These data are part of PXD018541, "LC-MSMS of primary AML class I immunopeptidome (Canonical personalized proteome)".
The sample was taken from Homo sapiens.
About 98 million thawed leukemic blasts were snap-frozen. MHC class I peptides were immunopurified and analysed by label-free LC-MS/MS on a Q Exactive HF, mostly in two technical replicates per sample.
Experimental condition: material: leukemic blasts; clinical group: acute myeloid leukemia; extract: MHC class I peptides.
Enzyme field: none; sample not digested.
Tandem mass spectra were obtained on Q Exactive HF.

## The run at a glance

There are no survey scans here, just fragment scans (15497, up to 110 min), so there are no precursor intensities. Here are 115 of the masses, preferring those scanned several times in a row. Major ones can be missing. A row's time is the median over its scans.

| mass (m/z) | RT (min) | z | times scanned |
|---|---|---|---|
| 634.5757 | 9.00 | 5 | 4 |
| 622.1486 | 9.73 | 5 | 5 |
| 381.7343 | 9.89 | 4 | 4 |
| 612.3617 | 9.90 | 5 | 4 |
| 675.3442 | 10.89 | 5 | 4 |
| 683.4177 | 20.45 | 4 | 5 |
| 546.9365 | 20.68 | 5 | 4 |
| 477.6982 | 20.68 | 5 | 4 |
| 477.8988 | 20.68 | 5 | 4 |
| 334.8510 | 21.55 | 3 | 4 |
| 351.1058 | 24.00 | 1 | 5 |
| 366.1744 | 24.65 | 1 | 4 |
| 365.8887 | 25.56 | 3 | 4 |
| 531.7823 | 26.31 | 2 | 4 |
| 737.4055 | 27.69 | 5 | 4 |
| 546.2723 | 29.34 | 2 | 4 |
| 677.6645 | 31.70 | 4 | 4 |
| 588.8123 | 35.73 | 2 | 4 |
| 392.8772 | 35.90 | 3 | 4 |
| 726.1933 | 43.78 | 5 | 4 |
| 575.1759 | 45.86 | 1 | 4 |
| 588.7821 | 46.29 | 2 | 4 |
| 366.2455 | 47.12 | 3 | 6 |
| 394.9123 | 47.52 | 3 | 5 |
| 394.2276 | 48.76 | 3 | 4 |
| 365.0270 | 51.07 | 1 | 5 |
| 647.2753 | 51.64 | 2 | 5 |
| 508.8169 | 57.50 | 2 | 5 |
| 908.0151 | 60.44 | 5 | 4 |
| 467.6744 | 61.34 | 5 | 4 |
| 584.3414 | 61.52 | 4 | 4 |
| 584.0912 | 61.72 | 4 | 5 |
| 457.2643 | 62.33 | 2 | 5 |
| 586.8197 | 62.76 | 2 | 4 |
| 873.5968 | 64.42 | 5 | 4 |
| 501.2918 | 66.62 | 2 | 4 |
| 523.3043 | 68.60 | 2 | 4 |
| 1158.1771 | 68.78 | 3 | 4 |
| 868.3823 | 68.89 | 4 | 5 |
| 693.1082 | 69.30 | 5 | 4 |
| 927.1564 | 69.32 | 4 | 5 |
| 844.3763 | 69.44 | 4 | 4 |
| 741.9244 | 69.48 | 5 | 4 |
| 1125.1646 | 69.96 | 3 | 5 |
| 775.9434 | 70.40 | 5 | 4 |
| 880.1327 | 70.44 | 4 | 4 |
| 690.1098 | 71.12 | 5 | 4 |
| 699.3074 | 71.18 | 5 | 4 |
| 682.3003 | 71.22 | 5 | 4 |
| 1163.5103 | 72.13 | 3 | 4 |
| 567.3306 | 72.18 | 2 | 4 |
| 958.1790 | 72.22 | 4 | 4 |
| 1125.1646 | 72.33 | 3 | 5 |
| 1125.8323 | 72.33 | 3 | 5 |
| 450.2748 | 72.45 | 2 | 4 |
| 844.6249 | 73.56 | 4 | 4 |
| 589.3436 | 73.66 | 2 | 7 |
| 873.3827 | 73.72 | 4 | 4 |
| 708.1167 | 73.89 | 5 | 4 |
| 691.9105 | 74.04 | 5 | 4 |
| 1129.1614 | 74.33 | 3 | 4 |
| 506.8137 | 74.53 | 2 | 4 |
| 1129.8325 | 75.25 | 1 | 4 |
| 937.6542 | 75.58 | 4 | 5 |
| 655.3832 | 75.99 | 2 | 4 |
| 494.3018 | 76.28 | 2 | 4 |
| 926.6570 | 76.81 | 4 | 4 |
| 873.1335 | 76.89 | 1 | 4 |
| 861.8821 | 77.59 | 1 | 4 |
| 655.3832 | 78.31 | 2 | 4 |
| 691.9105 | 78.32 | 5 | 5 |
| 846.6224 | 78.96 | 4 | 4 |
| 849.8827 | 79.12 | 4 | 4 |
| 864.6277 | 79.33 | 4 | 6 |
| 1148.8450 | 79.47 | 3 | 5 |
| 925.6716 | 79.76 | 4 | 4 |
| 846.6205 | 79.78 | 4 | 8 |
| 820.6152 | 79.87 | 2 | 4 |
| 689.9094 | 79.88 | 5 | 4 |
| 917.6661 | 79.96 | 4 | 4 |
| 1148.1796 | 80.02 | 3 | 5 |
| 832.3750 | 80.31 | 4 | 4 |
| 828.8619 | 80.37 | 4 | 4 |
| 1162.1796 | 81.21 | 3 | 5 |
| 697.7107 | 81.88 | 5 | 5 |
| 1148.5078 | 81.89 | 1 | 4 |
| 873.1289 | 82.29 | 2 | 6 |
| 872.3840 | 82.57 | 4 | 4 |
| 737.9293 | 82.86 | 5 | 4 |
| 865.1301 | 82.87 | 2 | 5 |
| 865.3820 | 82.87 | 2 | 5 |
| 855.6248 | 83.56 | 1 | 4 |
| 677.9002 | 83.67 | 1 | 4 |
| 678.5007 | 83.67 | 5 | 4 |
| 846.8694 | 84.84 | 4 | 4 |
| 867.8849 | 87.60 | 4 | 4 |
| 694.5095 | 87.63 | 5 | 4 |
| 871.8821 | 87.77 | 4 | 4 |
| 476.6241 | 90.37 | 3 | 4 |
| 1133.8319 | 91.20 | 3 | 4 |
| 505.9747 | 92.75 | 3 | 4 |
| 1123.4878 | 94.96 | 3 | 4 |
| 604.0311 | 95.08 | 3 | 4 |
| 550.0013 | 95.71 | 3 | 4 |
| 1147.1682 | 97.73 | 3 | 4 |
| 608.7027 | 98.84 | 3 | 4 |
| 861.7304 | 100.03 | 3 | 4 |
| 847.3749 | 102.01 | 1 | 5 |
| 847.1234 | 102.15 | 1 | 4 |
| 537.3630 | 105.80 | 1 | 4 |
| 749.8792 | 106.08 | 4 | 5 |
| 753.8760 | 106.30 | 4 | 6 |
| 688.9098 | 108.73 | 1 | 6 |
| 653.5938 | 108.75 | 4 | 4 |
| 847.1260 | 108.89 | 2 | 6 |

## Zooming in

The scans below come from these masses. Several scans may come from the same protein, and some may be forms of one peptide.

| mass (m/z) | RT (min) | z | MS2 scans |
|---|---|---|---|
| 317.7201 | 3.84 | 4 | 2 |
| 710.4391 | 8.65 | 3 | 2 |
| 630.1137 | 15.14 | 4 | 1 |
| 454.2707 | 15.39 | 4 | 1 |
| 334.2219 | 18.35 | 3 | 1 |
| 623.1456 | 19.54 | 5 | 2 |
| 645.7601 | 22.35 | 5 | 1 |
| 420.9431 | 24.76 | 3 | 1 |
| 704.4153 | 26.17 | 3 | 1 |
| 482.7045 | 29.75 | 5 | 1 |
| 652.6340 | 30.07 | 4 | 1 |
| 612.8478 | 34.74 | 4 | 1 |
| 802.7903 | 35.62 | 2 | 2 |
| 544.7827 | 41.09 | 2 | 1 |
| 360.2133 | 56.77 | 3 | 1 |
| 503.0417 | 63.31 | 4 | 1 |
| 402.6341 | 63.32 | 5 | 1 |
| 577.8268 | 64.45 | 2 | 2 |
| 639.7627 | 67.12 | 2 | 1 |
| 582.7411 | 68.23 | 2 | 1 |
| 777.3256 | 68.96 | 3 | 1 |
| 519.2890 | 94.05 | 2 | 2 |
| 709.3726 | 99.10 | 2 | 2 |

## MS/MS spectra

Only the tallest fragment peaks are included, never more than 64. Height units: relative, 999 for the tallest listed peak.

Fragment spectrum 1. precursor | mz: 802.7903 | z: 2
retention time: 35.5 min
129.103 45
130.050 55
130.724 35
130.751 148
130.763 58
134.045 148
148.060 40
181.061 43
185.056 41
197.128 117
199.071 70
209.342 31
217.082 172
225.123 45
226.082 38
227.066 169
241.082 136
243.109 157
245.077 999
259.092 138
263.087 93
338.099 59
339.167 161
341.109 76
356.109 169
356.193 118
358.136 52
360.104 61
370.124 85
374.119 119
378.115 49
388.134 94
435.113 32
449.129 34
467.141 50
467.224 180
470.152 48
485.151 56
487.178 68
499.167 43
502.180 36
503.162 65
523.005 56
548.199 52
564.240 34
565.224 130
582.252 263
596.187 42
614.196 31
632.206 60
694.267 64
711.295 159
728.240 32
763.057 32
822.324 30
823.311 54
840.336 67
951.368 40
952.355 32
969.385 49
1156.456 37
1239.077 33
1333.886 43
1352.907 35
Sequences that fit:
- (pyro)-QINQDEEEEEDED (confidence 99%)
Source protein: Large ribosomal subunit protein eL22 (RPL22, P35268)
Peaks accounted for:
129.103 45 <none>
130.050 55 <none>
130.724 35 <none>
130.751 148 <none>
130.763 58 <none>
134.045 148 <y_1>
148.060 40 <none>
181.061 43 <none>
185.056 41 <none>
197.128 117 <a_2>
199.071 70 <none>
209.342 31 <none>
217.082 172 <none>
225.123 45 <b_2>
226.082 38 <none>
227.066 169 <none>
241.082 136 <internal-EE-H2O>
243.109 157 <internal-NQ>
245.077 999 <y_2-H2O>
259.092 138 <internal-EE>
263.087 93 <y_2>
338.099 59 <none>
339.167 161 <b_3>
341.109 76 <none>
356.109 169 <internal-DEE-H2O>
356.193 118 <internal-INQ>
358.136 52 <internal-NQD>
360.104 61 <y_3-H2O>
370.124 85 <internal-EEE-H2O>
374.119 119 <internal-DEE>
378.115 49 <y_3>
388.134 94 <internal-EEE>
435.113 32 <none>
449.129 34 <none>
467.141 50 <none>
467.224 180 <b_4>
470.152 48 <none>
485.151 56 <none>
487.178 68 <internal-NQDE>
499.167 43 <none>
502.180 36 <internal-QDEE>
503.162 65 <internal-DEEE>
523.005 56 <none>
548.199 52 <none>
564.240 34 <b_5-H2O>
565.224 130 <b_5-NH3>
582.252 263 <b_5>
596.187 42 <none>
614.196 31 <none>
632.206 60 <none>
694.267 64 <b_6-NH3>
711.295 159 <b_6>
728.240 32 <none>
763.057 32 <none>
822.324 30 <b_7-H2O>
823.311 54 <b_7-NH3>
840.336 67 <b_7>
951.368 40 <b_8-H2O>
952.355 32 <b_8-NH3>
969.385 49 <b_8>
1156.456 37 <none>
1239.077 33 <none>
1333.886 43 <none>
1352.907 35 <none>

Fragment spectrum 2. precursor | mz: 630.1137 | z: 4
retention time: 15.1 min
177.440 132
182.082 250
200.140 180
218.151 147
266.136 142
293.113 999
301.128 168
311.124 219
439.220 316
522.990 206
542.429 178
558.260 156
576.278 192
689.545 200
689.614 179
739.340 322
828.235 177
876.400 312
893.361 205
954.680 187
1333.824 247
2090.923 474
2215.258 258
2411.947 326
Sequences that fit:
- RKARRKLIYEKAKHYHKEY (confidence 90%)
Source protein: Large ribosomal subunit protein uL30 (RPL7, P18124)
Peaks accounted for:
177.440 132 <none>
182.082 250 <y_1>
200.140 180 <internal-KA>
218.151 147 <none>
266.136 142 <none>
293.113 999 <y_2-H2O>
301.128 168 <internal-HY>
311.124 219 <y_2>
439.220 316 <y_3>
522.990 206 <none>
542.429 178 <none>
558.260 156 <none>
576.278 192 <y_4>
689.545 200 <none>
689.614 179 <none>
739.340 322 <y_5>
828.235 177 <none>
876.400 312 <y_6>
893.361 205 <none>
954.680 187 <none>
1333.824 247 <none>
2090.923 474 <none>
2215.258 258 <none>
2411.947 326 <none>

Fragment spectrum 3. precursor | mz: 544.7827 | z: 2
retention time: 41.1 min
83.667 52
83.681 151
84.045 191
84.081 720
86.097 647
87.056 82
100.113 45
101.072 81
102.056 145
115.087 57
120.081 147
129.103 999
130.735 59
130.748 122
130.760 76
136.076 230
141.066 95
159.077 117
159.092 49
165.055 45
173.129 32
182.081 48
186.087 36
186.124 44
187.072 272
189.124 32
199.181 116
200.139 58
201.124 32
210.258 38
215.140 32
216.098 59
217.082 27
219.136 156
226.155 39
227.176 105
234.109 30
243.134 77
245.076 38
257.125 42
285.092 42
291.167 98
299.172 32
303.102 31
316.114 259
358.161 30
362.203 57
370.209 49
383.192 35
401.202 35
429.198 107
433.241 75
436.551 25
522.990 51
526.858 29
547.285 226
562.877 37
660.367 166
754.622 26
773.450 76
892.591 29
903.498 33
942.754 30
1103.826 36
Sequences that fit:
- ADELINAAKGS (confidence 99%)
Source protein: Small ribosomal subunit protein uS7 (RPS5, P46782)
Peaks accounted for:
83.667 52 <none>
83.681 151 <none>
84.045 191 <immonium E-H2O>
84.081 720 <immonium K-NH3>
86.097 647 <immonium L/I>
87.056 82 <immonium N>
100.113 45 <none>
101.072 81 <none>
102.056 145 <immonium E>
115.087 57 <none>
120.081 147 <none>
129.103 999 <none>
130.735 59 <none>
130.748 122 <none>
130.760 76 <none>
136.076 230 <none>
141.066 95 <none>
159.077 117 <a_2>
159.092 49 <none>
165.055 45 <none>
173.129 32 <none>
182.081 48 <none>
186.087 36 <none>
186.124 44 <none>
187.072 272 <b_2>
189.124 32 <none>
199.181 116 <none>
200.139 58 <none>
201.124 32 <none>
210.258 38 <none>
215.140 32 <none>
216.098 59 <none>
217.082 27 <none>
219.136 156 <none>
226.155 39 <none>
227.176 105 <none>
234.109 30 <none>
243.134 77 <none>
245.076 38 <none>
257.125 42 <internal-NAA>
285.092 42 <none>
291.167 98 <y_3>
299.172 32 <internal-INA>
303.102 31 <none>
316.114 259 <b_3>
358.161 30 <internal-DEL>
362.203 57 <y_4>
370.209 49 <internal-INAA>
383.192 35 <none>
401.202 35 <a_4>
429.198 107 <b_4>
433.241 75 <y_5>
436.551 25 <none>
522.990 51 <none>
526.858 29 <none>
547.285 226 <y_6>
562.877 37 <none>
660.367 166 <y_7>
754.622 26 <none>
773.450 76 <y_8>
892.591 29 <none>
903.498 33 <none>
942.754 30 <none>
1103.826 36 <none>

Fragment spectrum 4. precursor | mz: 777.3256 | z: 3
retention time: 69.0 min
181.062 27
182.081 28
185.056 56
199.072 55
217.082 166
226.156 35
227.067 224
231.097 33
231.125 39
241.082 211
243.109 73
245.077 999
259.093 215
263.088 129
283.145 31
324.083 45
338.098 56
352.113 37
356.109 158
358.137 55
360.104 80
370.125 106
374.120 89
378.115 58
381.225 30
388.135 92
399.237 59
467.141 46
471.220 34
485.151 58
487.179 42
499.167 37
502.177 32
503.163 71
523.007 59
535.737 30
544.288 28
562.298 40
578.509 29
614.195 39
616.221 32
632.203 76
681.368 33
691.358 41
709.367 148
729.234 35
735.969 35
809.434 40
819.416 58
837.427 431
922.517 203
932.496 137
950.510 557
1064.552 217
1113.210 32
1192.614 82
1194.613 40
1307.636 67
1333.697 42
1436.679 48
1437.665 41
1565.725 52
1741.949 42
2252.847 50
Compared with scan 1, the neutral mass is about 725.39 Da heavier. Recurring here: scan 1's y_2 and y_3. Shifted by that mass: scan 1's b_2 to 950.510 (b_7 here), b_3 to 1064.552 (b_8 here), b_4 to 1192.614 (b_9 here), b_5 to 1307.636 (b_10 here), b_6 to 1436.679 (b_11 here).
Sequences that fit:
- ELRYFQINQDEEEEEDED (confidence 99%)
Source protein: Large ribosomal subunit protein eL22 (RPL22, P35268)
Peaks accounted for:
181.062 27 <none>
182.081 28 <none>
185.056 56 <none>
199.072 55 <none>
217.082 166 <none>
226.156 35 <none>
227.067 224 <none>
231.097 33 <internal-EE-CO>
231.125 39 <none>
241.082 211 <internal-EE-H2O>
243.109 73 <internal-NQ>
245.077 999 <y_2-H2O>
259.093 215 <internal-EE>
263.088 129 <y_2>
283.145 31 <none>
324.083 45 <none>
338.098 56 <none>
352.113 37 <none>
356.109 158 <internal-DEE-H2O>
358.137 55 <internal-NQD>
360.104 80 <y_3-H2O>
370.125 106 <internal-EEE-H2O>
374.120 89 <internal-DEE>
378.115 58 <y_3>
381.225 30 <b_3-H2O>
388.135 92 <internal-EEE>
399.237 59 <b_3>
467.141 46 <none>
471.220 34 <internal-INQD>
485.151 58 <none>
487.179 42 <internal-NQDE>
499.167 37 <none>
502.177 32 <internal-QDEE>
503.163 71 <internal-DEEE>
523.007 59 <none>
535.737 30 <none>
544.288 28 <b_4-H2O>
562.298 40 <b_4>
578.509 29 <none>
614.195 39 <none>
616.221 32 <none>
632.203 76 <none>
681.368 33 <a_5>
691.358 41 <b_5-H2O>
709.367 148 <b_5>
729.234 35 <none>
735.969 35 <none>
809.434 40 <a_6>
819.416 58 <b_6-H2O>
837.427 431 <b_6>
922.517 203 <a_7>
932.496 137 <b_7-H2O>
950.510 557 <b_7>
1064.552 217 <b_8>
1113.210 32 <none>
1192.614 82 <b_9>
1194.613 40 <none>
1307.636 67 <b_10>
1333.697 42 <none>
1436.679 48 <b_11>
1437.665 41 <none>
1565.725 52 <b_12>
1741.949 42 <none>
2252.847 50 <none>

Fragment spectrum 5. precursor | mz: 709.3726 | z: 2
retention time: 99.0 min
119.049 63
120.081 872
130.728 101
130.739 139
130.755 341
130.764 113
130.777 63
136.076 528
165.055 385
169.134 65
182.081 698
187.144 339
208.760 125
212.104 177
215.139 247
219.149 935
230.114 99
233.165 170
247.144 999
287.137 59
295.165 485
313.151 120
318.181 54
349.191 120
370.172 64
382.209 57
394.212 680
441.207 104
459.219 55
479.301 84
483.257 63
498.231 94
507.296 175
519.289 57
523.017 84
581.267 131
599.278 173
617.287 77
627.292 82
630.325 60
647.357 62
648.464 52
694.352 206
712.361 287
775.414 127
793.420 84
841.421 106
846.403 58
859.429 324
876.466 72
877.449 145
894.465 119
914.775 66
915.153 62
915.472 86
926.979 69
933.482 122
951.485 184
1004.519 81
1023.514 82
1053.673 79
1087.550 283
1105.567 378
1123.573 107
Sequences that fit:
- FVFIGTGATGATLY (confidence 99%)
Source protein: Cytochrome c oxidase subunit NDUFA4 (NDUFA4, O00483)
Peaks accounted for:
119.049 63 <none>
120.081 872 <immonium F>
130.728 101 <none>
130.739 139 <none>
130.755 341 <none>
130.764 113 <none>
130.777 63 <none>
136.076 528 <immonium Y>
165.055 385 <none>
169.134 65 <none>
182.081 698 <y_1>
187.144 339 <internal-TL-CO>
208.760 125 <none>
212.104 177 <internal-TGA-H2O>
215.139 247 <internal-TL>
219.149 935 <a_2>
230.114 99 <internal-TGA>
233.165 170 <none>
247.144 999 <b_2>
287.137 59 <internal-GTGA>
295.165 485 <y_2>
313.151 120 <none>
318.181 54 <internal-FIG>
349.191 120 <none>
370.172 64 <none>
382.209 57 <none>
394.212 680 <b_3>
441.207 104 <none>
459.219 55 <none>
479.301 84 <a_4>
483.257 63 <none>
498.231 94 <none>
507.296 175 <b_4>
519.289 57 <none>
523.017 84 <none>
581.267 131 <none>
599.278 173 <none>
617.287 77 <none>
627.292 82 <none>
630.325 60 <none>
647.357 62 <b_6-H2O>
648.464 52 <none>
694.352 206 <none>
712.361 287 <none>
775.414 127 <b_8-H2O>
793.420 84 <b_8>
841.421 106 <none>
846.403 58 <none>
859.429 324 <none>
876.466 72 <b_9-H2O>
877.449 145 <none>
894.465 119 <b_9>
914.775 66 <none>
915.153 62 <none>
915.472 86 <none>
926.979 69 <none>
933.482 122 <b_10-H2O>
951.485 184 <b_10>
1004.519 81 <b_11-H2O>
1023.514 82 <none>
1053.673 79 <none>
1087.550 283 <none>
1105.567 378 <b_12-H2O>
1123.573 107 <b_12>

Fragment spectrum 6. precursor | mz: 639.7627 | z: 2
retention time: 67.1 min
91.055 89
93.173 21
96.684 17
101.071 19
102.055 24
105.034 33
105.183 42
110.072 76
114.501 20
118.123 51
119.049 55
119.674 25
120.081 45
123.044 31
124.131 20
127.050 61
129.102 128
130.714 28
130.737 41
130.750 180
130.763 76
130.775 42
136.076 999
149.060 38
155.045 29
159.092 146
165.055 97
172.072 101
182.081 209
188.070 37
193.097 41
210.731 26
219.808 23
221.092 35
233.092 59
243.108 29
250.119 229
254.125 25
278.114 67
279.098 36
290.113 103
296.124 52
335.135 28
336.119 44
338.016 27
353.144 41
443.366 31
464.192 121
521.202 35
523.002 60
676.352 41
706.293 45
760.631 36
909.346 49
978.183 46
Sequences that fit:
- NYWNQGYGNY (confidence 99%)
Source protein: Heterogeneous nuclear ribonucleoprotein D0 (HNRNPD, Q14103)
Peaks accounted for:
91.055 89 <none>
93.173 21 <none>
96.684 17 <none>
101.071 19 <immonium Q>
102.055 24 <none>
105.034 33 <none>
105.183 42 <none>
110.072 76 <none>
114.501 20 <none>
118.123 51 <none>
119.049 55 <none>
119.674 25 <none>
120.081 45 <none>
123.044 31 <none>
124.131 20 <none>
127.050 61 <none>
129.102 128 <none>
130.714 28 <none>
130.737 41 <none>
130.750 180 <none>
130.763 76 <none>
130.775 42 <none>
136.076 999 <immonium Y>
149.060 38 <none>
155.045 29 <none>
159.092 146 <immonium W>
165.055 97 <none>
172.072 101 <internal-GN>
182.081 209 <y_1>
188.070 37 <none>
193.097 41 <internal-GY-CO>
210.731 26 <none>
219.808 23 <none>
221.092 35 <internal-GY>
233.092 59 <none>
243.108 29 <internal-NQ>
250.119 229 <a_2>
254.125 25 <none>
278.114 67 <b_2>
279.098 36 <y_2-NH3>
290.113 103 <none>
296.124 52 <y_2>
335.135 28 <y_3-H2O>
336.119 44 <y_3-NH3>
338.016 27 <none>
353.144 41 <y_3>
443.366 31 <none>
464.192 121 <b_3>
521.202 35 <none>
523.002 60 <none>
676.352 41 <none>
706.293 45 <b_5>
760.631 36 <none>
909.346 49 <b_7-NH3>
978.183 46 <none>

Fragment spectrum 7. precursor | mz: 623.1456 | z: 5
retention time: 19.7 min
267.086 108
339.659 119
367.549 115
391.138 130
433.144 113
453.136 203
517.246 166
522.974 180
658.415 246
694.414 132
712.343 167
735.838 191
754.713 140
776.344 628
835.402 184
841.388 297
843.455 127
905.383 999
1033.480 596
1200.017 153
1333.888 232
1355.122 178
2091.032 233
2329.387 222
Compared with scan 2, this peptide measures about 594.27 Da heavier. Moved by the same mass: scan 2's y_1 to 776.344 (y_5 here), y_2 to 905.383 (y_6 here), y_3 to 1033.480 (y_7 here).
Sequences that fit:
- RKARRKLIYEKAKHYHKEYRQM(ox)Y (confidence 60%)
- another sequence or form (confidence 40%)
Source protein: Large ribosomal subunit protein uL30 (RPL7, P18124), if the peptide is right
Peaks accounted for:
267.086 108 <none>
339.659 119 <none>
367.549 115 <none>
391.138 130 <none>
433.144 113 <none>
453.136 203 <none>
517.246 166 <y_7^2>
522.974 180 <none>
658.415 246 <none>
694.414 132 <none>
712.343 167 <y_5-CH4SO>
735.838 191 <y_10^2>
754.713 140 <none>
776.344 628 <y_5>
835.402 184 <y_12^2>
841.388 297 <y_6-CH4SO>
843.455 127 <none>
905.383 999 <y_6>
1033.480 596 <y_7>
1200.017 153 <none>
1333.888 232 <none>
1355.122 178 <none>
2091.032 233 <none>
2329.387 222 <none>

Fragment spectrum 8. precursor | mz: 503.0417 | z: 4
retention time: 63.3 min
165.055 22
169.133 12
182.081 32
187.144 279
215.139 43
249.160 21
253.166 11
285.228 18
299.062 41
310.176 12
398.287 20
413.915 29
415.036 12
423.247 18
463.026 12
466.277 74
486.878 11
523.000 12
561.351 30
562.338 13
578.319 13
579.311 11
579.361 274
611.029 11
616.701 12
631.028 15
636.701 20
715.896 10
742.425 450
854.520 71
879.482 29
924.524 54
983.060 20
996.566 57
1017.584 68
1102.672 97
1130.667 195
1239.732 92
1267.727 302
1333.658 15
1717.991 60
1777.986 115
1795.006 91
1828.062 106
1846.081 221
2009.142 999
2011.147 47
Sequences that fit:
- TIVIRRDYLHYIRKY (confidence 99%)
Source protein: Small ribosomal subunit protein uS17 (RPS11, P62280)
Peaks accounted for:
165.055 22 <none>
169.133 12 <none>
182.081 32 <y_1>
187.144 279 <a_2>
215.139 43 <b_2>
249.160 21 <none>
253.166 11 <none>
285.228 18 <none>
299.062 41 <none>
310.176 12 <y_2>
398.287 20 <internal-IRK>
413.915 29 <none>
415.036 12 <none>
423.247 18 <b_10^3>
463.026 12 <none>
466.277 74 <y_3>
486.878 11 <none>
523.000 12 <none>
561.351 30 <y_4-H2O>
562.338 13 <y_4-NH3>
578.319 13 <y_8^2>
579.311 11 <none>
579.361 274 <y_4>
611.029 11 <none>
616.701 12 <none>
631.028 15 <none>
636.701 20 <y_14^3>
715.896 10 <b_11^2>
742.425 450 <y_5>
854.520 71 <b_7>
879.482 29 <y_6>
924.524 54 <none>
983.060 20 <none>
996.566 57 <none>
1017.584 68 <b_8>
1102.672 97 <a_9>
1130.667 195 <b_9>
1239.732 92 <a_10>
1267.727 302 <b_10>
1333.658 15 <none>
1717.991 60 <none>
1777.986 115 <y_13-NH3>
1795.006 91 <y_13>
1828.062 106 <b_14>
1846.081 221 <none>
2009.142 999 <prec>
2011.147 47 <none>

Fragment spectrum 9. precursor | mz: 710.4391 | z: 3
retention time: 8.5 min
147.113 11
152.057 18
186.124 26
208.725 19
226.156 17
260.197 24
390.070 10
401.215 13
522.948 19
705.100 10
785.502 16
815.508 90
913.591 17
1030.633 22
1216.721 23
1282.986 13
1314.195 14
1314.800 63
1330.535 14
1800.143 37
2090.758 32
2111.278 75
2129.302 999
Sequences that fit:
- SGGKAKKKKWSKGKVRDKL (confidence 90%)
Source protein: Small ribosomal subunit protein eS25 (RPS25, P62851)
Peaks accounted for:
147.113 11 <none>
152.057 18 <none>
186.124 26 <none>
208.725 19 <none>
226.156 17 <none>
260.197 24 <y_2>
390.070 10 <none>
401.215 13 <b_5>
522.948 19 <none>
705.100 10 <none>
785.502 16 <b_8>
815.508 90 <y_7>
913.591 17 <b_9>
1030.633 22 <y_9>
1216.721 23 <y_10>
1282.986 13 <none>
1314.195 14 <none>
1314.800 63 <b_12>
1330.535 14 <none>
1800.143 37 <y_15>
2090.758 32 <none>
2111.278 75 <none>
2129.302 999 <prec>

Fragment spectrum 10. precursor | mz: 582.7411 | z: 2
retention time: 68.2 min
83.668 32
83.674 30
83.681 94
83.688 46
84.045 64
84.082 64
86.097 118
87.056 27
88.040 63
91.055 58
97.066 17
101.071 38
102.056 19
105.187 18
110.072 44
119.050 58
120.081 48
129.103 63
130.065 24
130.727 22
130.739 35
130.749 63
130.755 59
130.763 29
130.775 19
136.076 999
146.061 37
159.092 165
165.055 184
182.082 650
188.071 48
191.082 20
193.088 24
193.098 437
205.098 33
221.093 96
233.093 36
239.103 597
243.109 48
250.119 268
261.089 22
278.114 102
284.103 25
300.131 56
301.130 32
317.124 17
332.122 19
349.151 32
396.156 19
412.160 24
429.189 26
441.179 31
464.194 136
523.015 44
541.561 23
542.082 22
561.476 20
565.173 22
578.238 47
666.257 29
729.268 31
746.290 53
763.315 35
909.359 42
Sequences that fit:
- NYWNQGYGY (confidence 99%)
Source protein: Heterogeneous nuclear ribonucleoprotein A/B (HNRNPAB, Q99729)
Peaks accounted for:
83.668 32 <none>
83.674 30 <none>
83.681 94 <none>
83.688 46 <none>
84.045 64 <immonium Q-NH3>
84.082 64 <none>
86.097 118 <none>
87.056 27 <a_1>
88.040 63 <none>
91.055 58 <none>
97.066 17 <none>
101.071 38 <immonium Q>
102.056 19 <none>
105.187 18 <none>
110.072 44 <none>
119.050 58 <none>
120.081 48 <none>
129.103 63 <none>
130.065 24 <none>
130.727 22 <none>
130.739 35 <none>
130.749 63 <none>
130.755 59 <none>
130.763 29 <none>
130.775 19 <none>
136.076 999 <immonium Y>
146.061 37 <none>
159.092 165 <immonium W>
165.055 184 <none>
182.082 650 <y_1>
188.071 48 <none>
191.082 20 <none>
193.088 24 <none>
193.098 437 <none>
205.098 33 <none>
221.093 96 <y_2-H2O>
233.093 36 <none>
239.103 597 <y_2>
243.109 48 <internal-NQ>
250.119 268 <a_2>
261.089 22 <b_2-NH3>
278.114 102 <b_2>
284.103 25 <none>
300.131 56 <internal-NQG>
301.130 32 <internal-WN>
317.124 17 <none>
332.122 19 <none>
349.151 32 <internal-QGY>
396.156 19 <none>
412.160 24 <none>
429.189 26 <internal-WNQ>
441.179 31 <y_4-H2O>
464.194 136 <b_3>
523.015 44 <none>
541.561 23 <none>
542.082 22 <none>
561.476 20 <none>
565.173 22 <none>
578.238 47 <b_4>
666.257 29 <none>
729.268 31 <none>
746.290 53 <b_6-NH3>
763.315 35 <b_6>
909.359 42 <b_7-NH3>

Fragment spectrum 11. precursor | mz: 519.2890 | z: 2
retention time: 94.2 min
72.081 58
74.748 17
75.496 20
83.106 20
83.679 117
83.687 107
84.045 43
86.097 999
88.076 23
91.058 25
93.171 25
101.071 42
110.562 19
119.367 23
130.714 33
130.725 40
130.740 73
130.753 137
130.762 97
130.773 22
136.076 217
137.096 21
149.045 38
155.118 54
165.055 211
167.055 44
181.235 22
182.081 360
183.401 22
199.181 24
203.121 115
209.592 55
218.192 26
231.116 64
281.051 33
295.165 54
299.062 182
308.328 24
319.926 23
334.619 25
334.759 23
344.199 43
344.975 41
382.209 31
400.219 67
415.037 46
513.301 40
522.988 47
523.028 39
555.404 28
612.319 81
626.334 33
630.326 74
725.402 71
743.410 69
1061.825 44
Sequences that fit:
- VMLGTQLLY (confidence 99%)
Source protein: Mortality factor 4-like protein 1 (MORF4L1, Q9UBU8) (or a close relative)
Peaks accounted for:
72.081 58 <immonium V>
74.748 17 <none>
75.496 20 <none>
83.106 20 <none>
83.679 117 <none>
83.687 107 <none>
84.045 43 <immonium Q-NH3>
86.097 999 <immonium L/I>
88.076 23 <none>
91.058 25 <none>
93.171 25 <none>
101.071 42 <immonium Q>
110.562 19 <none>
119.367 23 <none>
130.714 33 <none>
130.725 40 <none>
130.740 73 <none>
130.753 137 <none>
130.762 97 <none>
130.773 22 <none>
136.076 217 <immonium Y>
137.096 21 <none>
149.045 38 <none>
155.118 54 <none>
165.055 211 <none>
167.055 44 <none>
181.235 22 <none>
182.081 360 <y_1>
183.401 22 <none>
199.181 24 <none>
203.121 115 <a_2>
209.592 55 <none>
218.192 26 <none>
231.116 64 <b_2>
281.051 33 <none>
295.165 54 <y_2>
299.062 182 <none>
308.328 24 <none>
319.926 23 <none>
334.619 25 <none>
334.759 23 <none>
344.199 43 <b_3>
344.975 41 <none>
382.209 31 <none>
400.219 67 <internal-LGTQ>
415.037 46 <none>
513.301 40 <none>
522.988 47 <none>
523.028 39 <none>
555.404 28 <none>
612.319 81 <b_6-H2O>
626.334 33 <none>
630.326 74 <b_6>
725.402 71 <b_7-H2O>
743.410 69 <b_7>
1061.825 44 <none>

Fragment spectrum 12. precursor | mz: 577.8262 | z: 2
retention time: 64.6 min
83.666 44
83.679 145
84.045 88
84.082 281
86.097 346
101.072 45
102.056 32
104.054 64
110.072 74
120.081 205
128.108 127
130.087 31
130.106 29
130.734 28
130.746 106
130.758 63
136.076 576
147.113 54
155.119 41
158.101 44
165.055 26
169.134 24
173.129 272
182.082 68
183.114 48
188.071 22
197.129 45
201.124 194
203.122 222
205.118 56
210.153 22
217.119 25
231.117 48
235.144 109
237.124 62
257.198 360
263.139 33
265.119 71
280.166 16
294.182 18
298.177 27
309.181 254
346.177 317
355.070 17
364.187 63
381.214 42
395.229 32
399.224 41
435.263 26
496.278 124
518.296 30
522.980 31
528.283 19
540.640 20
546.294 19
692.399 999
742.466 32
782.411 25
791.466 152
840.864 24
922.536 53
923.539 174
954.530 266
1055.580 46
Sequences that fit:
- VTYVPVTTFK (confidence 99%)
Source protein: Large ribosomal subunit protein eL31 (RPL31, P62899)
Peaks accounted for:
83.666 44 <none>
83.679 145 <none>
84.045 88 <none>
84.082 281 <immonium K-NH3>
86.097 346 <none>
101.072 45 <none>
102.056 32 <none>
104.054 64 <none>
110.072 74 <none>
120.081 205 <immonium F>
128.108 127 <none>
130.087 31 <y_1-NH3>
130.106 29 <none>
130.734 28 <none>
130.746 106 <none>
130.758 63 <none>
136.076 576 <immonium Y>
147.113 54 <y_1>
155.119 41 <none>
158.101 44 <none>
165.055 26 <none>
169.134 24 <internal-VP-CO>
173.129 272 <a_2>
182.082 68 <none>
183.114 48 <b_2-H2O>
188.071 22 <none>
197.129 45 <internal-VP>
201.124 194 <b_2>
203.122 222 <none>
205.118 56 <none>
210.153 22 <none>
217.119 25 <none>
231.117 48 <none>
235.144 109 <internal-YV-CO>
237.124 62 <internal-TY-CO>
257.198 360 <none>
263.139 33 <internal-YV>
265.119 71 <internal-TY>
280.166 16 <none>
294.182 18 <y_2>
298.177 27 <y_5^2>
309.181 254 <none>
346.177 317 <b_3-H2O>
355.070 17 <none>
364.187 63 <b_3>
381.214 42 <none>
395.229 32 <y_3>
399.224 41 <internal-PVTT>
435.263 26 <none>
496.278 124 <y_4>
518.296 30 <none>
522.980 31 <none>
528.283 19 <none>
540.640 20 <none>
546.294 19 <internal-PVTTF>
692.399 999 <y_6>
742.466 32 <none>
782.411 25 <none>
791.466 152 <y_7>
840.864 24 <none>
922.536 53 <none>
923.539 174 <none>
954.530 266 <y_8>
1055.580 46 <y_9>

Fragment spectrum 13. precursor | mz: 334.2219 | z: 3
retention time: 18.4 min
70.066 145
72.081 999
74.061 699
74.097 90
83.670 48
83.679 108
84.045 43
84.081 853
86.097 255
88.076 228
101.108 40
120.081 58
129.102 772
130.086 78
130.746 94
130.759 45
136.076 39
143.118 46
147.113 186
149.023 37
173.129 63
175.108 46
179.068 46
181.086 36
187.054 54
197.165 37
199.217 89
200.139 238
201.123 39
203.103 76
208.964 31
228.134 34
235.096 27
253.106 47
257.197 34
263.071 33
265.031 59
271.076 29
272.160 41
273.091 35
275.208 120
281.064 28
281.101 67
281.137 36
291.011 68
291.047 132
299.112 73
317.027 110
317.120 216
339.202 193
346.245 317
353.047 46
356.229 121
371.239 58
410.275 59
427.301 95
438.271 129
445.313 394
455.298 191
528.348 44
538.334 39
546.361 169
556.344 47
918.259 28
Sequences that fit:
- KINVTVAKK (confidence 99%)
Source protein: RNA-binding protein 28 (RBM28, Q9NW13)
Peaks accounted for:
70.066 145 <none>
72.081 999 <immonium V>
74.061 699 <y_1^2>
74.097 90 <none>
83.670 48 <none>
83.679 108 <none>
84.045 43 <none>
84.081 853 <immonium K-NH3>
86.097 255 <immonium L/I>
88.076 228 <none>
101.108 40 <a_1>
120.081 58 <none>
129.102 772 <y_1-H2O>
130.086 78 <y_1-NH3>
130.746 94 <none>
130.759 45 <none>
136.076 39 <none>
143.118 46 <none>
147.113 186 <y_1>
149.023 37 <none>
173.129 63 <internal-VT-CO>
175.108 46 <none>
179.068 46 <none>
181.086 36 <none>
187.054 54 <none>
197.165 37 <none>
199.217 89 <none>
200.139 238 <internal-AK>
201.123 39 <internal-VT>
203.103 76 <none>
208.964 31 <none>
228.134 34 <internal-IN>
235.096 27 <none>
253.106 47 <none>
257.197 34 <y_2-H2O>
263.071 33 <none>
265.031 59 <none>
271.076 29 <none>
272.160 41 <internal-TVA>
273.091 35 <none>
275.208 120 <y_2>
281.064 28 <none>
281.101 67 <none>
281.137 36 <none>
291.011 68 <none>
291.047 132 <none>
299.112 73 <none>
317.027 110 <none>
317.120 216 <none>
339.202 193 <b_3-NH3>
346.245 317 <y_3>
353.047 46 <none>
356.229 121 <b_3>
371.239 58 <none>
410.275 59 <none>
427.301 95 <y_4-H2O>
438.271 129 <b_4-NH3>
445.313 394 <y_4>
455.298 191 <b_4>
528.348 44 <y_5-H2O>
538.334 39 <b_5-H2O>
546.361 169 <y_5>
556.344 47 <b_5>
918.259 28 <none>

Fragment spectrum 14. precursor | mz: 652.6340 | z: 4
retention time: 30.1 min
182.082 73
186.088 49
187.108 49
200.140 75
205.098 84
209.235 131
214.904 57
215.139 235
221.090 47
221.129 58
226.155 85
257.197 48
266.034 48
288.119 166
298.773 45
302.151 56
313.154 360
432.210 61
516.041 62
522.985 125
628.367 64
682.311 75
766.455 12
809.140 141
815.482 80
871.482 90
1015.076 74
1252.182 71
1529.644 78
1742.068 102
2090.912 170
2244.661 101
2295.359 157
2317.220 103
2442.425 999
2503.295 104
Sequences that fit:
- ADTLKVKDRKKKKKKGQEAGGFF (confidence 60%)
- another sequence or form (confidence 40%)
Source protein: Probable ATP-dependent RNA helicase DDX27 (DDX27, Q96GQ7), if the peptide is right
Peaks accounted for:
182.082 73 <none>
186.088 49 <internal-GQ>
187.108 49 <none>
200.140 75 <none>
205.098 84 <internal-GF>
209.235 131 <none>
214.904 57 <none>
215.139 235 <internal-TL>
221.090 47 <none>
221.129 58 <none>
226.155 85 <none>
257.197 48 <internal-KK>
266.034 48 <none>
288.119 166 <b_3>
298.773 45 <none>
302.151 56 <none>
313.154 360 <y_2>
432.210 61 <none>
516.041 62 <none>
522.985 125 <none>
628.367 64 <b_6>
682.311 75 <none>
766.455 12 <none>
809.140 141 <none>
815.482 80 <none>
871.482 90 <b_8>
1015.076 74 <none>
1252.182 71 <none>
1529.644 78 <none>
1742.068 102 <none>
2090.912 170 <none>
2244.661 101 <none>
2295.359 157 <b_21>
2317.220 103 <none>
2442.425 999 <b_22>
2503.295 104 <none>

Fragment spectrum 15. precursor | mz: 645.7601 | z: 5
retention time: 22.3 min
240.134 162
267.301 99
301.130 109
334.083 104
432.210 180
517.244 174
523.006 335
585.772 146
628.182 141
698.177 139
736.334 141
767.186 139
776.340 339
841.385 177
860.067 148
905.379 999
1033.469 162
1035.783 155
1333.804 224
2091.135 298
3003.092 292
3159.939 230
Sequences that fit:
- LRKARRKLIYEKAKHYHKEYRQM(ox)Y (confidence 60%)
- another sequence or form (confidence 40%)
Source protein: Large ribosomal subunit protein uL30 (RPL7, P18124), if the peptide is right
Peaks accounted for:
240.134 162 <none>
267.301 99 <none>
301.130 109 <none>
334.083 104 <none>
432.210 180 <none>
517.244 174 <y_7^2>
523.006 335 <none>
585.772 146 <y_8^2>
628.182 141 <none>
698.177 139 <none>
736.334 141 <none>
767.186 139 <none>
776.340 339 <y_5>
841.385 177 <y_6-CH4SO>
860.067 148 <none>
905.379 999 <y_6>
1033.469 162 <y_7>
1035.783 155 <none>
1333.804 224 <none>
2091.135 298 <none>
3003.092 292 <none>
3159.939 230 <none>

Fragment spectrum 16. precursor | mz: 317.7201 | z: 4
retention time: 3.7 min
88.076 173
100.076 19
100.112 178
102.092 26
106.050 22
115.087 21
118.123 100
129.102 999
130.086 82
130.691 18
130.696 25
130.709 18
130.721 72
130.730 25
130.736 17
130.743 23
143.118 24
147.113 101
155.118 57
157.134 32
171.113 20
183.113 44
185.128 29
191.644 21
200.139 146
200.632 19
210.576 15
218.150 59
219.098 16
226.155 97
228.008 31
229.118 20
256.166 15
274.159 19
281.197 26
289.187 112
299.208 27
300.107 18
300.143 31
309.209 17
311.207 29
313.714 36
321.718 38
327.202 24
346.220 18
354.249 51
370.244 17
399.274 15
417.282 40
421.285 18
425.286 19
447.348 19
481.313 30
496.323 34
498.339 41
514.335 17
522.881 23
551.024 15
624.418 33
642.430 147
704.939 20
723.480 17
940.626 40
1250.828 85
Sequences that fit:
- KAKVAKPKKAAK (confidence 99%)
Source protein: Histone H1.2 (H1-2, P16403)
Peaks accounted for:
88.076 173 <none>
100.076 19 <none>
100.112 178 <none>
102.092 26 <none>
106.050 22 <none>
115.087 21 <none>
118.123 100 <none>
129.102 999 <y_1-H2O>
130.086 82 <y_1-NH3>
130.691 18 <none>
130.696 25 <none>
130.709 18 <none>
130.721 72 <none>
130.730 25 <none>
130.736 17 <none>
130.743 23 <none>
143.118 24 <none>
147.113 101 <y_1>
155.118 57 <none>
157.134 32 <none>
171.113 20 <none>
183.113 44 <b_2-NH3>
185.128 29 <none>
191.644 21 <none>
200.139 146 <b_2>
200.632 19 <y_4-NH3^2>
210.576 15 <none>
218.150 59 <y_2>
219.098 16 <none>
226.155 97 <none>
228.008 31 <none>
229.118 20 <none>
256.166 15 <none>
274.159 19 <none>
281.197 26 <none>
289.187 112 <y_3>
299.208 27 <internal-AKV>
300.107 18 <none>
300.143 31 <none>
309.209 17 <none>
311.207 29 <b_3-NH3>
313.714 36 <none>
321.718 38 <y_6^2>
327.202 24 <none>
346.220 18 <none>
354.249 51 <internal-KPK>
370.244 17 <internal-AKVA>
399.274 15 <y_4-H2O>
417.282 40 <y_4>
421.285 18 <y_8^2>
425.286 19 <internal-AKPK>
447.348 19 <none>
481.313 30 <b_5-NH3>
496.323 34 <internal-PKKAA>
498.339 41 <b_5>
514.335 17 <none>
522.881 23 <none>
551.024 15 <none>
624.418 33 <none>
642.430 147 <y_6>
704.939 20 <none>
723.480 17 <b_7>
940.626 40 <y_9>
1250.828 85 <none>

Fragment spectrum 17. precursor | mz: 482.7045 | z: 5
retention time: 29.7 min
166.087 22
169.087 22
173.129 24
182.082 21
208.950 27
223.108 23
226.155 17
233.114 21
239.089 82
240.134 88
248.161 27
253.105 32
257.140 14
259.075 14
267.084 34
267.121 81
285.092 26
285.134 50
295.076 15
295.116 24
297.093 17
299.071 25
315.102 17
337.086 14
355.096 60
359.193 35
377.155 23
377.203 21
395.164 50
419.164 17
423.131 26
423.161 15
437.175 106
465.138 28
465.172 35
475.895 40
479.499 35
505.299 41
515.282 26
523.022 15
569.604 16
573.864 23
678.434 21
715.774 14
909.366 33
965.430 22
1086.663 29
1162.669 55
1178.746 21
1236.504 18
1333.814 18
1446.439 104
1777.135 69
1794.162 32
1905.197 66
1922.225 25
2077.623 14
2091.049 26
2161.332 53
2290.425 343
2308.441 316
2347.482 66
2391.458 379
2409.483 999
Sequences that fit:
- SGKKRRKLLQQIRLAQKEKT (confidence 90%)
Source protein: Uncharacterized protein C11orf98 (C11orf98, E9PRG8)
Peaks accounted for:
166.087 22 <none>
169.087 22 <none>
173.129 24 <none>
182.082 21 <none>
208.950 27 <none>
223.108 23 <none>
226.155 17 <none>
233.114 21 <none>
239.089 82 <none>
240.134 88 <none>
248.161 27 <y_2>
253.105 32 <none>
257.140 14 <none>
259.075 14 <none>
267.084 34 <none>
267.121 81 <none>
285.092 26 <none>
285.134 50 <none>
295.076 15 <none>
295.116 24 <none>
297.093 17 <none>
299.071 25 <none>
315.102 17 <none>
337.086 14 <none>
355.096 60 <none>
359.193 35 <y_3-H2O>
377.155 23 <none>
377.203 21 <y_3>
395.164 50 <none>
419.164 17 <none>
423.131 26 <none>
423.161 15 <none>
437.175 106 <none>
465.138 28 <none>
465.172 35 <none>
475.895 40 <none>
479.499 35 <none>
505.299 41 <y_4>
515.282 26 <none>
523.022 15 <none>
569.604 16 <none>
573.864 23 <none>
678.434 21 <b_17^3>
715.774 14 <none>
909.366 33 <none>
965.430 22 <none>
1086.663 29 <y_9>
1162.669 55 <none>
1178.746 21 <b_10-NH3>
1236.504 18 <none>
1333.814 18 <none>
1446.439 104 <none>
1777.135 69 <b_15>
1794.162 32 <none>
1905.197 66 <b_16>
1922.225 25 <none>
2077.623 14 <none>
2091.049 26 <none>
2161.332 53 <none>
2290.425 343 <b_19>
2308.441 316 <none>
2347.482 66 <none>
2391.458 379 <none>
2409.483 999 <prec>

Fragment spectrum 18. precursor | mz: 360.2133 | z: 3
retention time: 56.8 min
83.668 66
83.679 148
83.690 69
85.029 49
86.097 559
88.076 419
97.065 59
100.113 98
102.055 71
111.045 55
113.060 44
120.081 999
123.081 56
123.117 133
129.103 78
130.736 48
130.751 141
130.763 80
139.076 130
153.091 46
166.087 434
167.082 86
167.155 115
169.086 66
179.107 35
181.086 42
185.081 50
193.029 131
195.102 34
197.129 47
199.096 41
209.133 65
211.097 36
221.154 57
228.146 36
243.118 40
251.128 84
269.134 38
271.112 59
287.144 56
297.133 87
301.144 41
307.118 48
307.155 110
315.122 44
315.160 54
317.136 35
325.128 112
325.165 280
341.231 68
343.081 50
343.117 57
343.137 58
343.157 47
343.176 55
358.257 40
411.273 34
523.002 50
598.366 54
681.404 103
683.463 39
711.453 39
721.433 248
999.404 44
Sequences that fit:
- RALKEITTF (confidence 95%)
Source protein: RNA-binding protein 28 (RBM28, Q9NW13)
Peaks accounted for:
83.668 66 <none>
83.679 148 <none>
83.690 69 <none>
85.029 49 <none>
86.097 559 <immonium L/I>
88.076 419 <none>
97.065 59 <none>
100.113 98 <none>
102.055 71 <immonium E>
111.045 55 <none>
113.060 44 <none>
120.081 999 <immonium F>
123.081 56 <none>
123.117 133 <none>
129.103 78 <none>
130.736 48 <none>
130.751 141 <none>
130.763 80 <none>
139.076 130 <none>
153.091 46 <none>
166.087 434 <y_1>
167.082 86 <none>
167.155 115 <none>
169.086 66 <none>
179.107 35 <none>
181.086 42 <none>
185.081 50 <none>
193.029 131 <none>
195.102 34 <none>
197.129 47 <none>
199.096 41 <none>
209.133 65 <none>
211.097 36 <none>
221.154 57 <none>
228.146 36 <b_2>
243.118 40 <none>
251.128 84 <none>
269.134 38 <none>
271.112 59 <none>
287.144 56 <none>
297.133 87 <none>
301.144 41 <none>
307.118 48 <none>
307.155 110 <none>
315.122 44 <none>
315.160 54 <none>
317.136 35 <none>
325.128 112 <none>
325.165 280 <none>
341.231 68 <b_3>
343.081 50 <none>
343.117 57 <none>
343.137 58 <none>
343.157 47 <none>
343.176 55 <none>
358.257 40 <none>
411.273 34 <none>
523.002 50 <none>
598.366 54 <b_5>
681.404 103 <none>
683.463 39 <a_6>
711.453 39 <b_6>
721.433 248 <none>
999.404 44 <none>

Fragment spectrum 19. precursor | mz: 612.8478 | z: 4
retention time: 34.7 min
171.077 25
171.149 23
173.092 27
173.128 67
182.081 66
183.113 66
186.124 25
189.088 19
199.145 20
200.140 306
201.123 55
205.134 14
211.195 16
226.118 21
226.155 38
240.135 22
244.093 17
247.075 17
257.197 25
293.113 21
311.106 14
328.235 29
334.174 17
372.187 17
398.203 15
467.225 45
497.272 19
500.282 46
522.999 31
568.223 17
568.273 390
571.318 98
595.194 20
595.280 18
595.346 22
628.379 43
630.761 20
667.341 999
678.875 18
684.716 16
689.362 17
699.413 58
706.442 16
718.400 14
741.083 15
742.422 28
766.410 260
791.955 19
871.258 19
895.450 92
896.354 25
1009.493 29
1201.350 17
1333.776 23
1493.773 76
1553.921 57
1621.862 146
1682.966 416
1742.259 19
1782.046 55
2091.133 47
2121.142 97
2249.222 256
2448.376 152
Sequences that fit:
- AKKGGEKKKGRSAINEVVTREY (confidence 99%)
Source protein: Large ribosomal subunit protein eL31 (RPL31, P62899)
Peaks accounted for:
171.077 25 <none>
171.149 23 <internal-VV-CO>
173.092 27 <none>
173.128 67 <internal-VT-CO>
182.081 66 <y_1>
183.113 66 <b_2-NH3>
186.124 25 <internal-KG>
189.088 19 <none>
199.145 20 <internal-VV>
200.140 306 <b_2>
201.123 55 <internal-VT>
205.134 14 <none>
211.195 16 <none>
226.118 21 <none>
226.155 38 <none>
240.135 22 <none>
244.093 17 <internal-NE>
247.075 17 <none>
257.197 25 <internal-KK>
293.113 21 <y_2-H2O>
311.106 14 <none>
328.235 29 <b_3>
334.174 17 <y_5^2>
372.187 17 <internal-KGGE>
398.203 15 <none>
467.225 45 <y_3>
497.272 19 <none>
500.282 46 <none>
522.999 31 <none>
568.223 17 <none>
568.273 390 <y_4>
571.318 98 <b_6>
595.194 20 <none>
595.280 18 <none>
595.346 22 <none>
628.379 43 <b_12^2>
630.761 20 <none>
667.341 999 <y_5>
678.875 18 <none>
684.716 16 <none>
689.362 17 <none>
699.413 58 <b_7>
706.442 16 <none>
718.400 14 <none>
741.083 15 <none>
742.422 28 <none>
766.410 260 <y_6>
791.955 19 <none>
871.258 19 <none>
895.450 92 <y_7>
896.354 25 <none>
1009.493 29 <y_8>
1201.350 17 <none>
1333.776 23 <none>
1493.773 76 <y_13>
1553.921 57 <b_15>
1621.862 146 <y_14>
1682.966 416 <b_16>
1742.259 19 <none>
1782.046 55 <b_17>
2091.133 47 <none>
2121.142 97 <y_19>
2249.222 256 <y_20>
2448.376 152 <prec>

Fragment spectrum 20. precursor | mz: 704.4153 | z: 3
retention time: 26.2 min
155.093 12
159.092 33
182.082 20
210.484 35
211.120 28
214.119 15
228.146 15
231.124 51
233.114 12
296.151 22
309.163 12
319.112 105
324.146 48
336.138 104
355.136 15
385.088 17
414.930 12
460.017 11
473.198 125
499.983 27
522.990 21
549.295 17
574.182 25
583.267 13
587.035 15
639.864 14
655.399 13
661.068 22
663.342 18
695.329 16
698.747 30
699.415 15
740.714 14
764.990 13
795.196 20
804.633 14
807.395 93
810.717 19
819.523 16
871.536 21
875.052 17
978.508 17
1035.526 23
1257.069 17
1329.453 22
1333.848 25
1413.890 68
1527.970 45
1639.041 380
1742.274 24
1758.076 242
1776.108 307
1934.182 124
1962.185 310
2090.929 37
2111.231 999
Sequences that fit:
- ARGPKKHLKRVAAPKHWM (confidence 90%)
Source protein: Small ribosomal subunit protein eS4, X isoform (RPS4X, P62701) (or a close relative)
Peaks accounted for:
155.093 12 <none>
159.092 33 <immonium W>
182.082 20 <none>
210.484 35 <none>
211.120 28 <b_2-NH3>
214.119 15 <none>
228.146 15 <b_2>
231.124 51 <none>
233.114 12 <none>
296.151 22 <internal-HW-CO>
309.163 12 <none>
319.112 105 <none>
324.146 48 <internal-HW>
336.138 104 <y_2>
355.136 15 <none>
385.088 17 <none>
414.930 12 <none>
460.017 11 <none>
473.198 125 <y_3>
499.983 27 <none>
522.990 21 <none>
549.295 17 <internal-PKHW>
574.182 25 <none>
583.267 13 <none>
587.035 15 <none>
639.864 14 <none>
655.399 13 <none>
661.068 22 <none>
663.342 18 <none>
695.329 16 <none>
698.747 30 <prec-NH3^3>
699.415 15 <none>
740.714 14 <none>
764.990 13 <none>
795.196 20 <none>
804.633 14 <none>
807.395 93 <none>
810.717 19 <none>
819.523 16 <none>
871.536 21 <b_8-NH3>
875.052 17 <none>
978.508 17 <none>
1035.526 23 <none>
1257.069 17 <none>
1329.453 22 <none>
1333.848 25 <none>
1413.890 68 <b_13>
1527.970 45 <none>
1639.041 380 <b_15>
1742.274 24 <none>
1758.076 242 <b_16-H2O>
1776.108 307 <b_16>
1934.182 124 <a_17>
1962.185 310 <b_17>
2090.929 37 <none>
2111.231 999 <prec>

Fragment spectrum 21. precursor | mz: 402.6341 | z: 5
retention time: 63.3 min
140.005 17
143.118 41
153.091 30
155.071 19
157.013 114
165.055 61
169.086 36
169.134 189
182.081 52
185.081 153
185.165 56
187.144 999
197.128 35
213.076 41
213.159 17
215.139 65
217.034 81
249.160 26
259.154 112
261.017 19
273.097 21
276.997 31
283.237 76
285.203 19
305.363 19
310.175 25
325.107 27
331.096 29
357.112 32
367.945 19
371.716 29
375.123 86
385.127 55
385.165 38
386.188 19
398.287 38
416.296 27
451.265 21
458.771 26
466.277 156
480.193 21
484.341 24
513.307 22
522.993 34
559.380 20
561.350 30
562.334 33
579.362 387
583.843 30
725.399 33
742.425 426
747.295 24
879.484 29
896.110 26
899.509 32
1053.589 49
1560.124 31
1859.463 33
The same neutral mass as scan 8, at another charge and at about the same time. Shared peaks include scan 8's b_2, y_1, y_2, y_3, y_4, y_5 and y_6.
Sequences that fit:
- TIVIRRDYLHYIRKY (confidence 99%)
Source protein: Small ribosomal subunit protein uS17 (RPS11, P62280)
Peaks accounted for:
140.005 17 <none>
143.118 41 <none>
153.091 30 <none>
155.071 19 <none>
157.013 114 <none>
165.055 61 <none>
169.086 36 <none>
169.134 189 <none>
182.081 52 <y_1>
185.081 153 <none>
185.165 56 <internal-IV-CO>
187.144 999 <a_2>
197.128 35 <b_2-H2O>
213.076 41 <none>
213.159 17 <internal-IV>
215.139 65 <b_2>
217.034 81 <none>
249.160 26 <none>
259.154 112 <none>
261.017 19 <none>
273.097 21 <none>
276.997 31 <none>
283.237 76 <none>
285.203 19 <internal-RK>
305.363 19 <none>
310.175 25 <y_2>
325.107 27 <none>
331.096 29 <none>
357.112 32 <none>
367.945 19 <none>
371.716 29 <y_5^2>
375.123 86 <none>
385.127 55 <none>
385.165 38 <none>
386.188 19 <none>
398.287 38 <internal-IRK>
416.296 27 <none>
451.265 21 <none>
458.771 26 <none>
466.277 156 <y_3>
480.193 21 <none>
484.341 24 <none>
513.307 22 <none>
522.993 34 <none>
559.380 20 <none>
561.350 30 <y_4-H2O>
562.334 33 <y_4-NH3>
579.362 387 <y_4>
583.843 30 <none>
725.399 33 <y_5-NH3>
742.425 426 <y_5>
747.295 24 <none>
879.484 29 <y_6>
896.110 26 <none>
899.509 32 <none>
1053.589 49 <none>
1560.124 31 <none>
1859.463 33 <none>

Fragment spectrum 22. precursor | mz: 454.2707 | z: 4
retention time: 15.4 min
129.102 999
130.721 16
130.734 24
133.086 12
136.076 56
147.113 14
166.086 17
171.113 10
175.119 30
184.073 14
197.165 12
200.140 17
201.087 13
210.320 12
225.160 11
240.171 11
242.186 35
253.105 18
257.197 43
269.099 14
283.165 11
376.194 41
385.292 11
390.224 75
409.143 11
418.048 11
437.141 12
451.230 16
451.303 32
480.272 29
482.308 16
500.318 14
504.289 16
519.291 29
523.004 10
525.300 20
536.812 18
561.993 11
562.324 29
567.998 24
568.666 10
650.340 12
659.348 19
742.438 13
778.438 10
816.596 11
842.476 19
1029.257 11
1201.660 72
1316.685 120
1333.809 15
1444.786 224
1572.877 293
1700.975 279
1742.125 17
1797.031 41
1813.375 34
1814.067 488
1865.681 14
Sequences that fit:
- IKKKDELERVAKSNR (confidence 99%)
Source protein: Small ribosomal subunit protein uS7 (RPS5, P46782)
Peaks accounted for:
129.102 999 <none>
130.721 16 <none>
130.734 24 <none>
133.086 12 <none>
136.076 56 <none>
147.113 14 <none>
166.086 17 <none>
171.113 10 <none>
175.119 30 <y_1>
184.073 14 <none>
197.165 12 <none>
200.140 17 <none>
201.087 13 <none>
210.320 12 <none>
225.160 11 <b_2-NH3>
240.171 11 <none>
242.186 35 <b_2>
253.105 18 <none>
257.197 43 <none>
269.099 14 <none>
283.165 11 <none>
376.194 41 <y_3>
385.292 11 <internal-KKK>
390.224 75 <none>
409.143 11 <none>
418.048 11 <none>
437.141 12 <none>
451.230 16 <none>
451.303 32 <none>
480.272 29 <y_8^2>
482.308 16 <none>
500.318 14 <internal-KKKD>
504.289 16 <y_4>
519.291 29 <none>
523.004 10 <none>
525.300 20 <none>
536.812 18 <y_9^2>
561.993 11 <none>
562.324 29 <b_9-NH3^2>
567.998 24 <none>
568.666 10 <none>
650.340 12 <y_11-NH3^2>
659.348 19 <none>
742.438 13 <b_6>
778.438 10 <none>
816.596 11 <none>
842.476 19 <y_14-NH3^2>
1029.257 11 <none>
1201.660 72 <y_10>
1316.685 120 <y_11>
1333.809 15 <none>
1444.786 224 <y_12>
1572.877 293 <y_13>
1700.975 279 <y_14>
1742.125 17 <none>
1797.031 41 <none>
1813.375 34 <none>
1814.067 488 <prec>
1865.681 14 <none>

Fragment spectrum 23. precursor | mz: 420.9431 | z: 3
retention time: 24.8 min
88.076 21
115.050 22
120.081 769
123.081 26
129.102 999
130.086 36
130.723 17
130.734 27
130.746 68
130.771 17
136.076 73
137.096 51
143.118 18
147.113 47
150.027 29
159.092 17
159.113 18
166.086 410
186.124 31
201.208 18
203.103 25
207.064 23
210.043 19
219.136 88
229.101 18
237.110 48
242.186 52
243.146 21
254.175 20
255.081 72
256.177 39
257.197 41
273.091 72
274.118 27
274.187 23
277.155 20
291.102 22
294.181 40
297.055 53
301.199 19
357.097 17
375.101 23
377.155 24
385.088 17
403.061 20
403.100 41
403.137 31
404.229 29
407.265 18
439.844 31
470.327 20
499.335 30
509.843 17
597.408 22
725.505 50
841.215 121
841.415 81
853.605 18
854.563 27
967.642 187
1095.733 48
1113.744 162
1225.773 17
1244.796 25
Sequences that fit:
- GGKKKKQVLKF (confidence 99%)
Source protein: Large ribosomal subunit protein eL22 (RPL22, P35268)
Peaks accounted for:
88.076 21 <none>
115.050 22 <b_2>
120.081 769 <immonium F>
123.081 26 <none>
129.102 999 <none>
130.086 36 <none>
130.723 17 <none>
130.734 27 <none>
130.746 68 <none>
130.771 17 <none>
136.076 73 <none>
137.096 51 <none>
143.118 18 <none>
147.113 47 <none>
150.027 29 <none>
159.092 17 <none>
159.113 18 <none>
166.086 410 <y_1>
186.124 31 <b_4^2>
201.208 18 <none>
203.103 25 <none>
207.064 23 <none>
210.043 19 <none>
219.136 88 <none>
229.101 18 <none>
237.110 48 <none>
242.186 52 <none>
243.146 21 <b_3>
254.175 20 <none>
255.081 72 <none>
256.177 39 <none>
257.197 41 <none>
273.091 72 <none>
274.118 27 <none>
274.187 23 <none>
277.155 20 <y_2-NH3>
291.102 22 <none>
294.181 40 <y_2>
297.055 53 <none>
301.199 19 <none>
357.097 17 <none>
375.101 23 <none>
377.155 24 <none>
385.088 17 <none>
403.061 20 <none>
403.100 41 <none>
403.137 31 <none>
404.229 29 <none>
407.265 18 <y_3>
439.844 31 <none>
470.327 20 <none>
499.335 30 <b_5>
509.843 17 <y_8^2>
597.408 22 <none>
725.505 50 <none>
841.215 121 <none>
841.415 81 <none>
853.605 18 <none>
854.563 27 <b_8>
967.642 187 <b_9>
1095.733 48 <b_10>
1113.744 162 <none>
1225.773 17 <none>
1244.796 25 <none>

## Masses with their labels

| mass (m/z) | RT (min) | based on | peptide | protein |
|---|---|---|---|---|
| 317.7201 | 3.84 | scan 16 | KAKVAKPKKAAK | H1-2 |
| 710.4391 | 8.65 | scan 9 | SGGKAKKKKWSKGKVRDKL | RPS25 |
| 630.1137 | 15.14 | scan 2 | RKARRKLIYEKAKHYHKEY | RPL7 |
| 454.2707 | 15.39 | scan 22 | IKKKDELERVAKSNR | RPS5 |
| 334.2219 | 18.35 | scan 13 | KINVTVAKK | RBM28 |
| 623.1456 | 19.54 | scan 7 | RKARRKLIYEKAKHYHKEYRQM(ox)Y (uncertain) | RPL7, if the peptide is right |
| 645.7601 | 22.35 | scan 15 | LRKARRKLIYEKAKHYHKEYRQM(ox)Y (uncertain) | RPL7, if the peptide is right |
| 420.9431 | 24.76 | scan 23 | GGKKKKQVLKF | RPL22 |
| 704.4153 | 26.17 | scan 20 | ARGPKKHLKRVAAPKHWM | RPS4X (or a close relative) |
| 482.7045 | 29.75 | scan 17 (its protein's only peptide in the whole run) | SGKKRRKLLQQIRLAQKEKT | C11orf98 (rests on one peptide) |
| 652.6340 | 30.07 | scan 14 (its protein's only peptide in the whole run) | ADTLKVKDRKKKKKKGQEAGGFF (uncertain) | DDX27, if the peptide is right (rests on one peptide) |
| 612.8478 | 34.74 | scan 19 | AKKGGEKKKGRSAINEVVTREY | RPL31 |
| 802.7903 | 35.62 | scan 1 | (pyro)-QINQDEEEEEDED | RPL22 |
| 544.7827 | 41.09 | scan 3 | ADELINAAKGS | RPS5 |
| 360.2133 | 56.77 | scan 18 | RALKEITTF | RBM28 |
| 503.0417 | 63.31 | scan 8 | TIVIRRDYLHYIRKY | RPS11 |
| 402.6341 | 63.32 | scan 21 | TIVIRRDYLHYIRKY | RPS11 |
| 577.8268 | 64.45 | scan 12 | VTYVPVTTFK | RPL31 |
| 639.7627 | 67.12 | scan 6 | NYWNQGYGNY | HNRNPD |
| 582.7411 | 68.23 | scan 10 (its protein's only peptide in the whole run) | NYWNQGYGY | HNRNPAB (rests on one peptide) |
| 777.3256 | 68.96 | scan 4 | ELRYFQINQDEEEEEDED | RPL22 |
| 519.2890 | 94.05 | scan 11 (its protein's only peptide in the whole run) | VMLGTQLLY | MORF4L1 (or a close relative) (rests on one peptide) |
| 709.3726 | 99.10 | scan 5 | FVFIGTGATGATLY | NDUFA4 |

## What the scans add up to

- Scans 1, 4 and 23: 3 peptides of Large ribosomal subunit protein eL22 (RPL22, P35268). These scans cover residues 11-21 and 111-128 of its 128 residues.
- Scans 3 and 22: 2 peptides of Small ribosomal subunit protein uS7 (RPS5, P46782). These scans cover residues 174-184 and 190-204 of its 204 residues.
- Scans 12 and 19: 2 peptides of Large ribosomal subunit protein eL31 (RPL31, P62899). These scans cover residues 4-25 and 106-115 of its 125 residues.
- Scans 13 and 18: 2 peptides of RNA-binding protein 28 (RBM28, Q9NW13). These scans cover residues 60-68 and 72-80 of its 759 residues.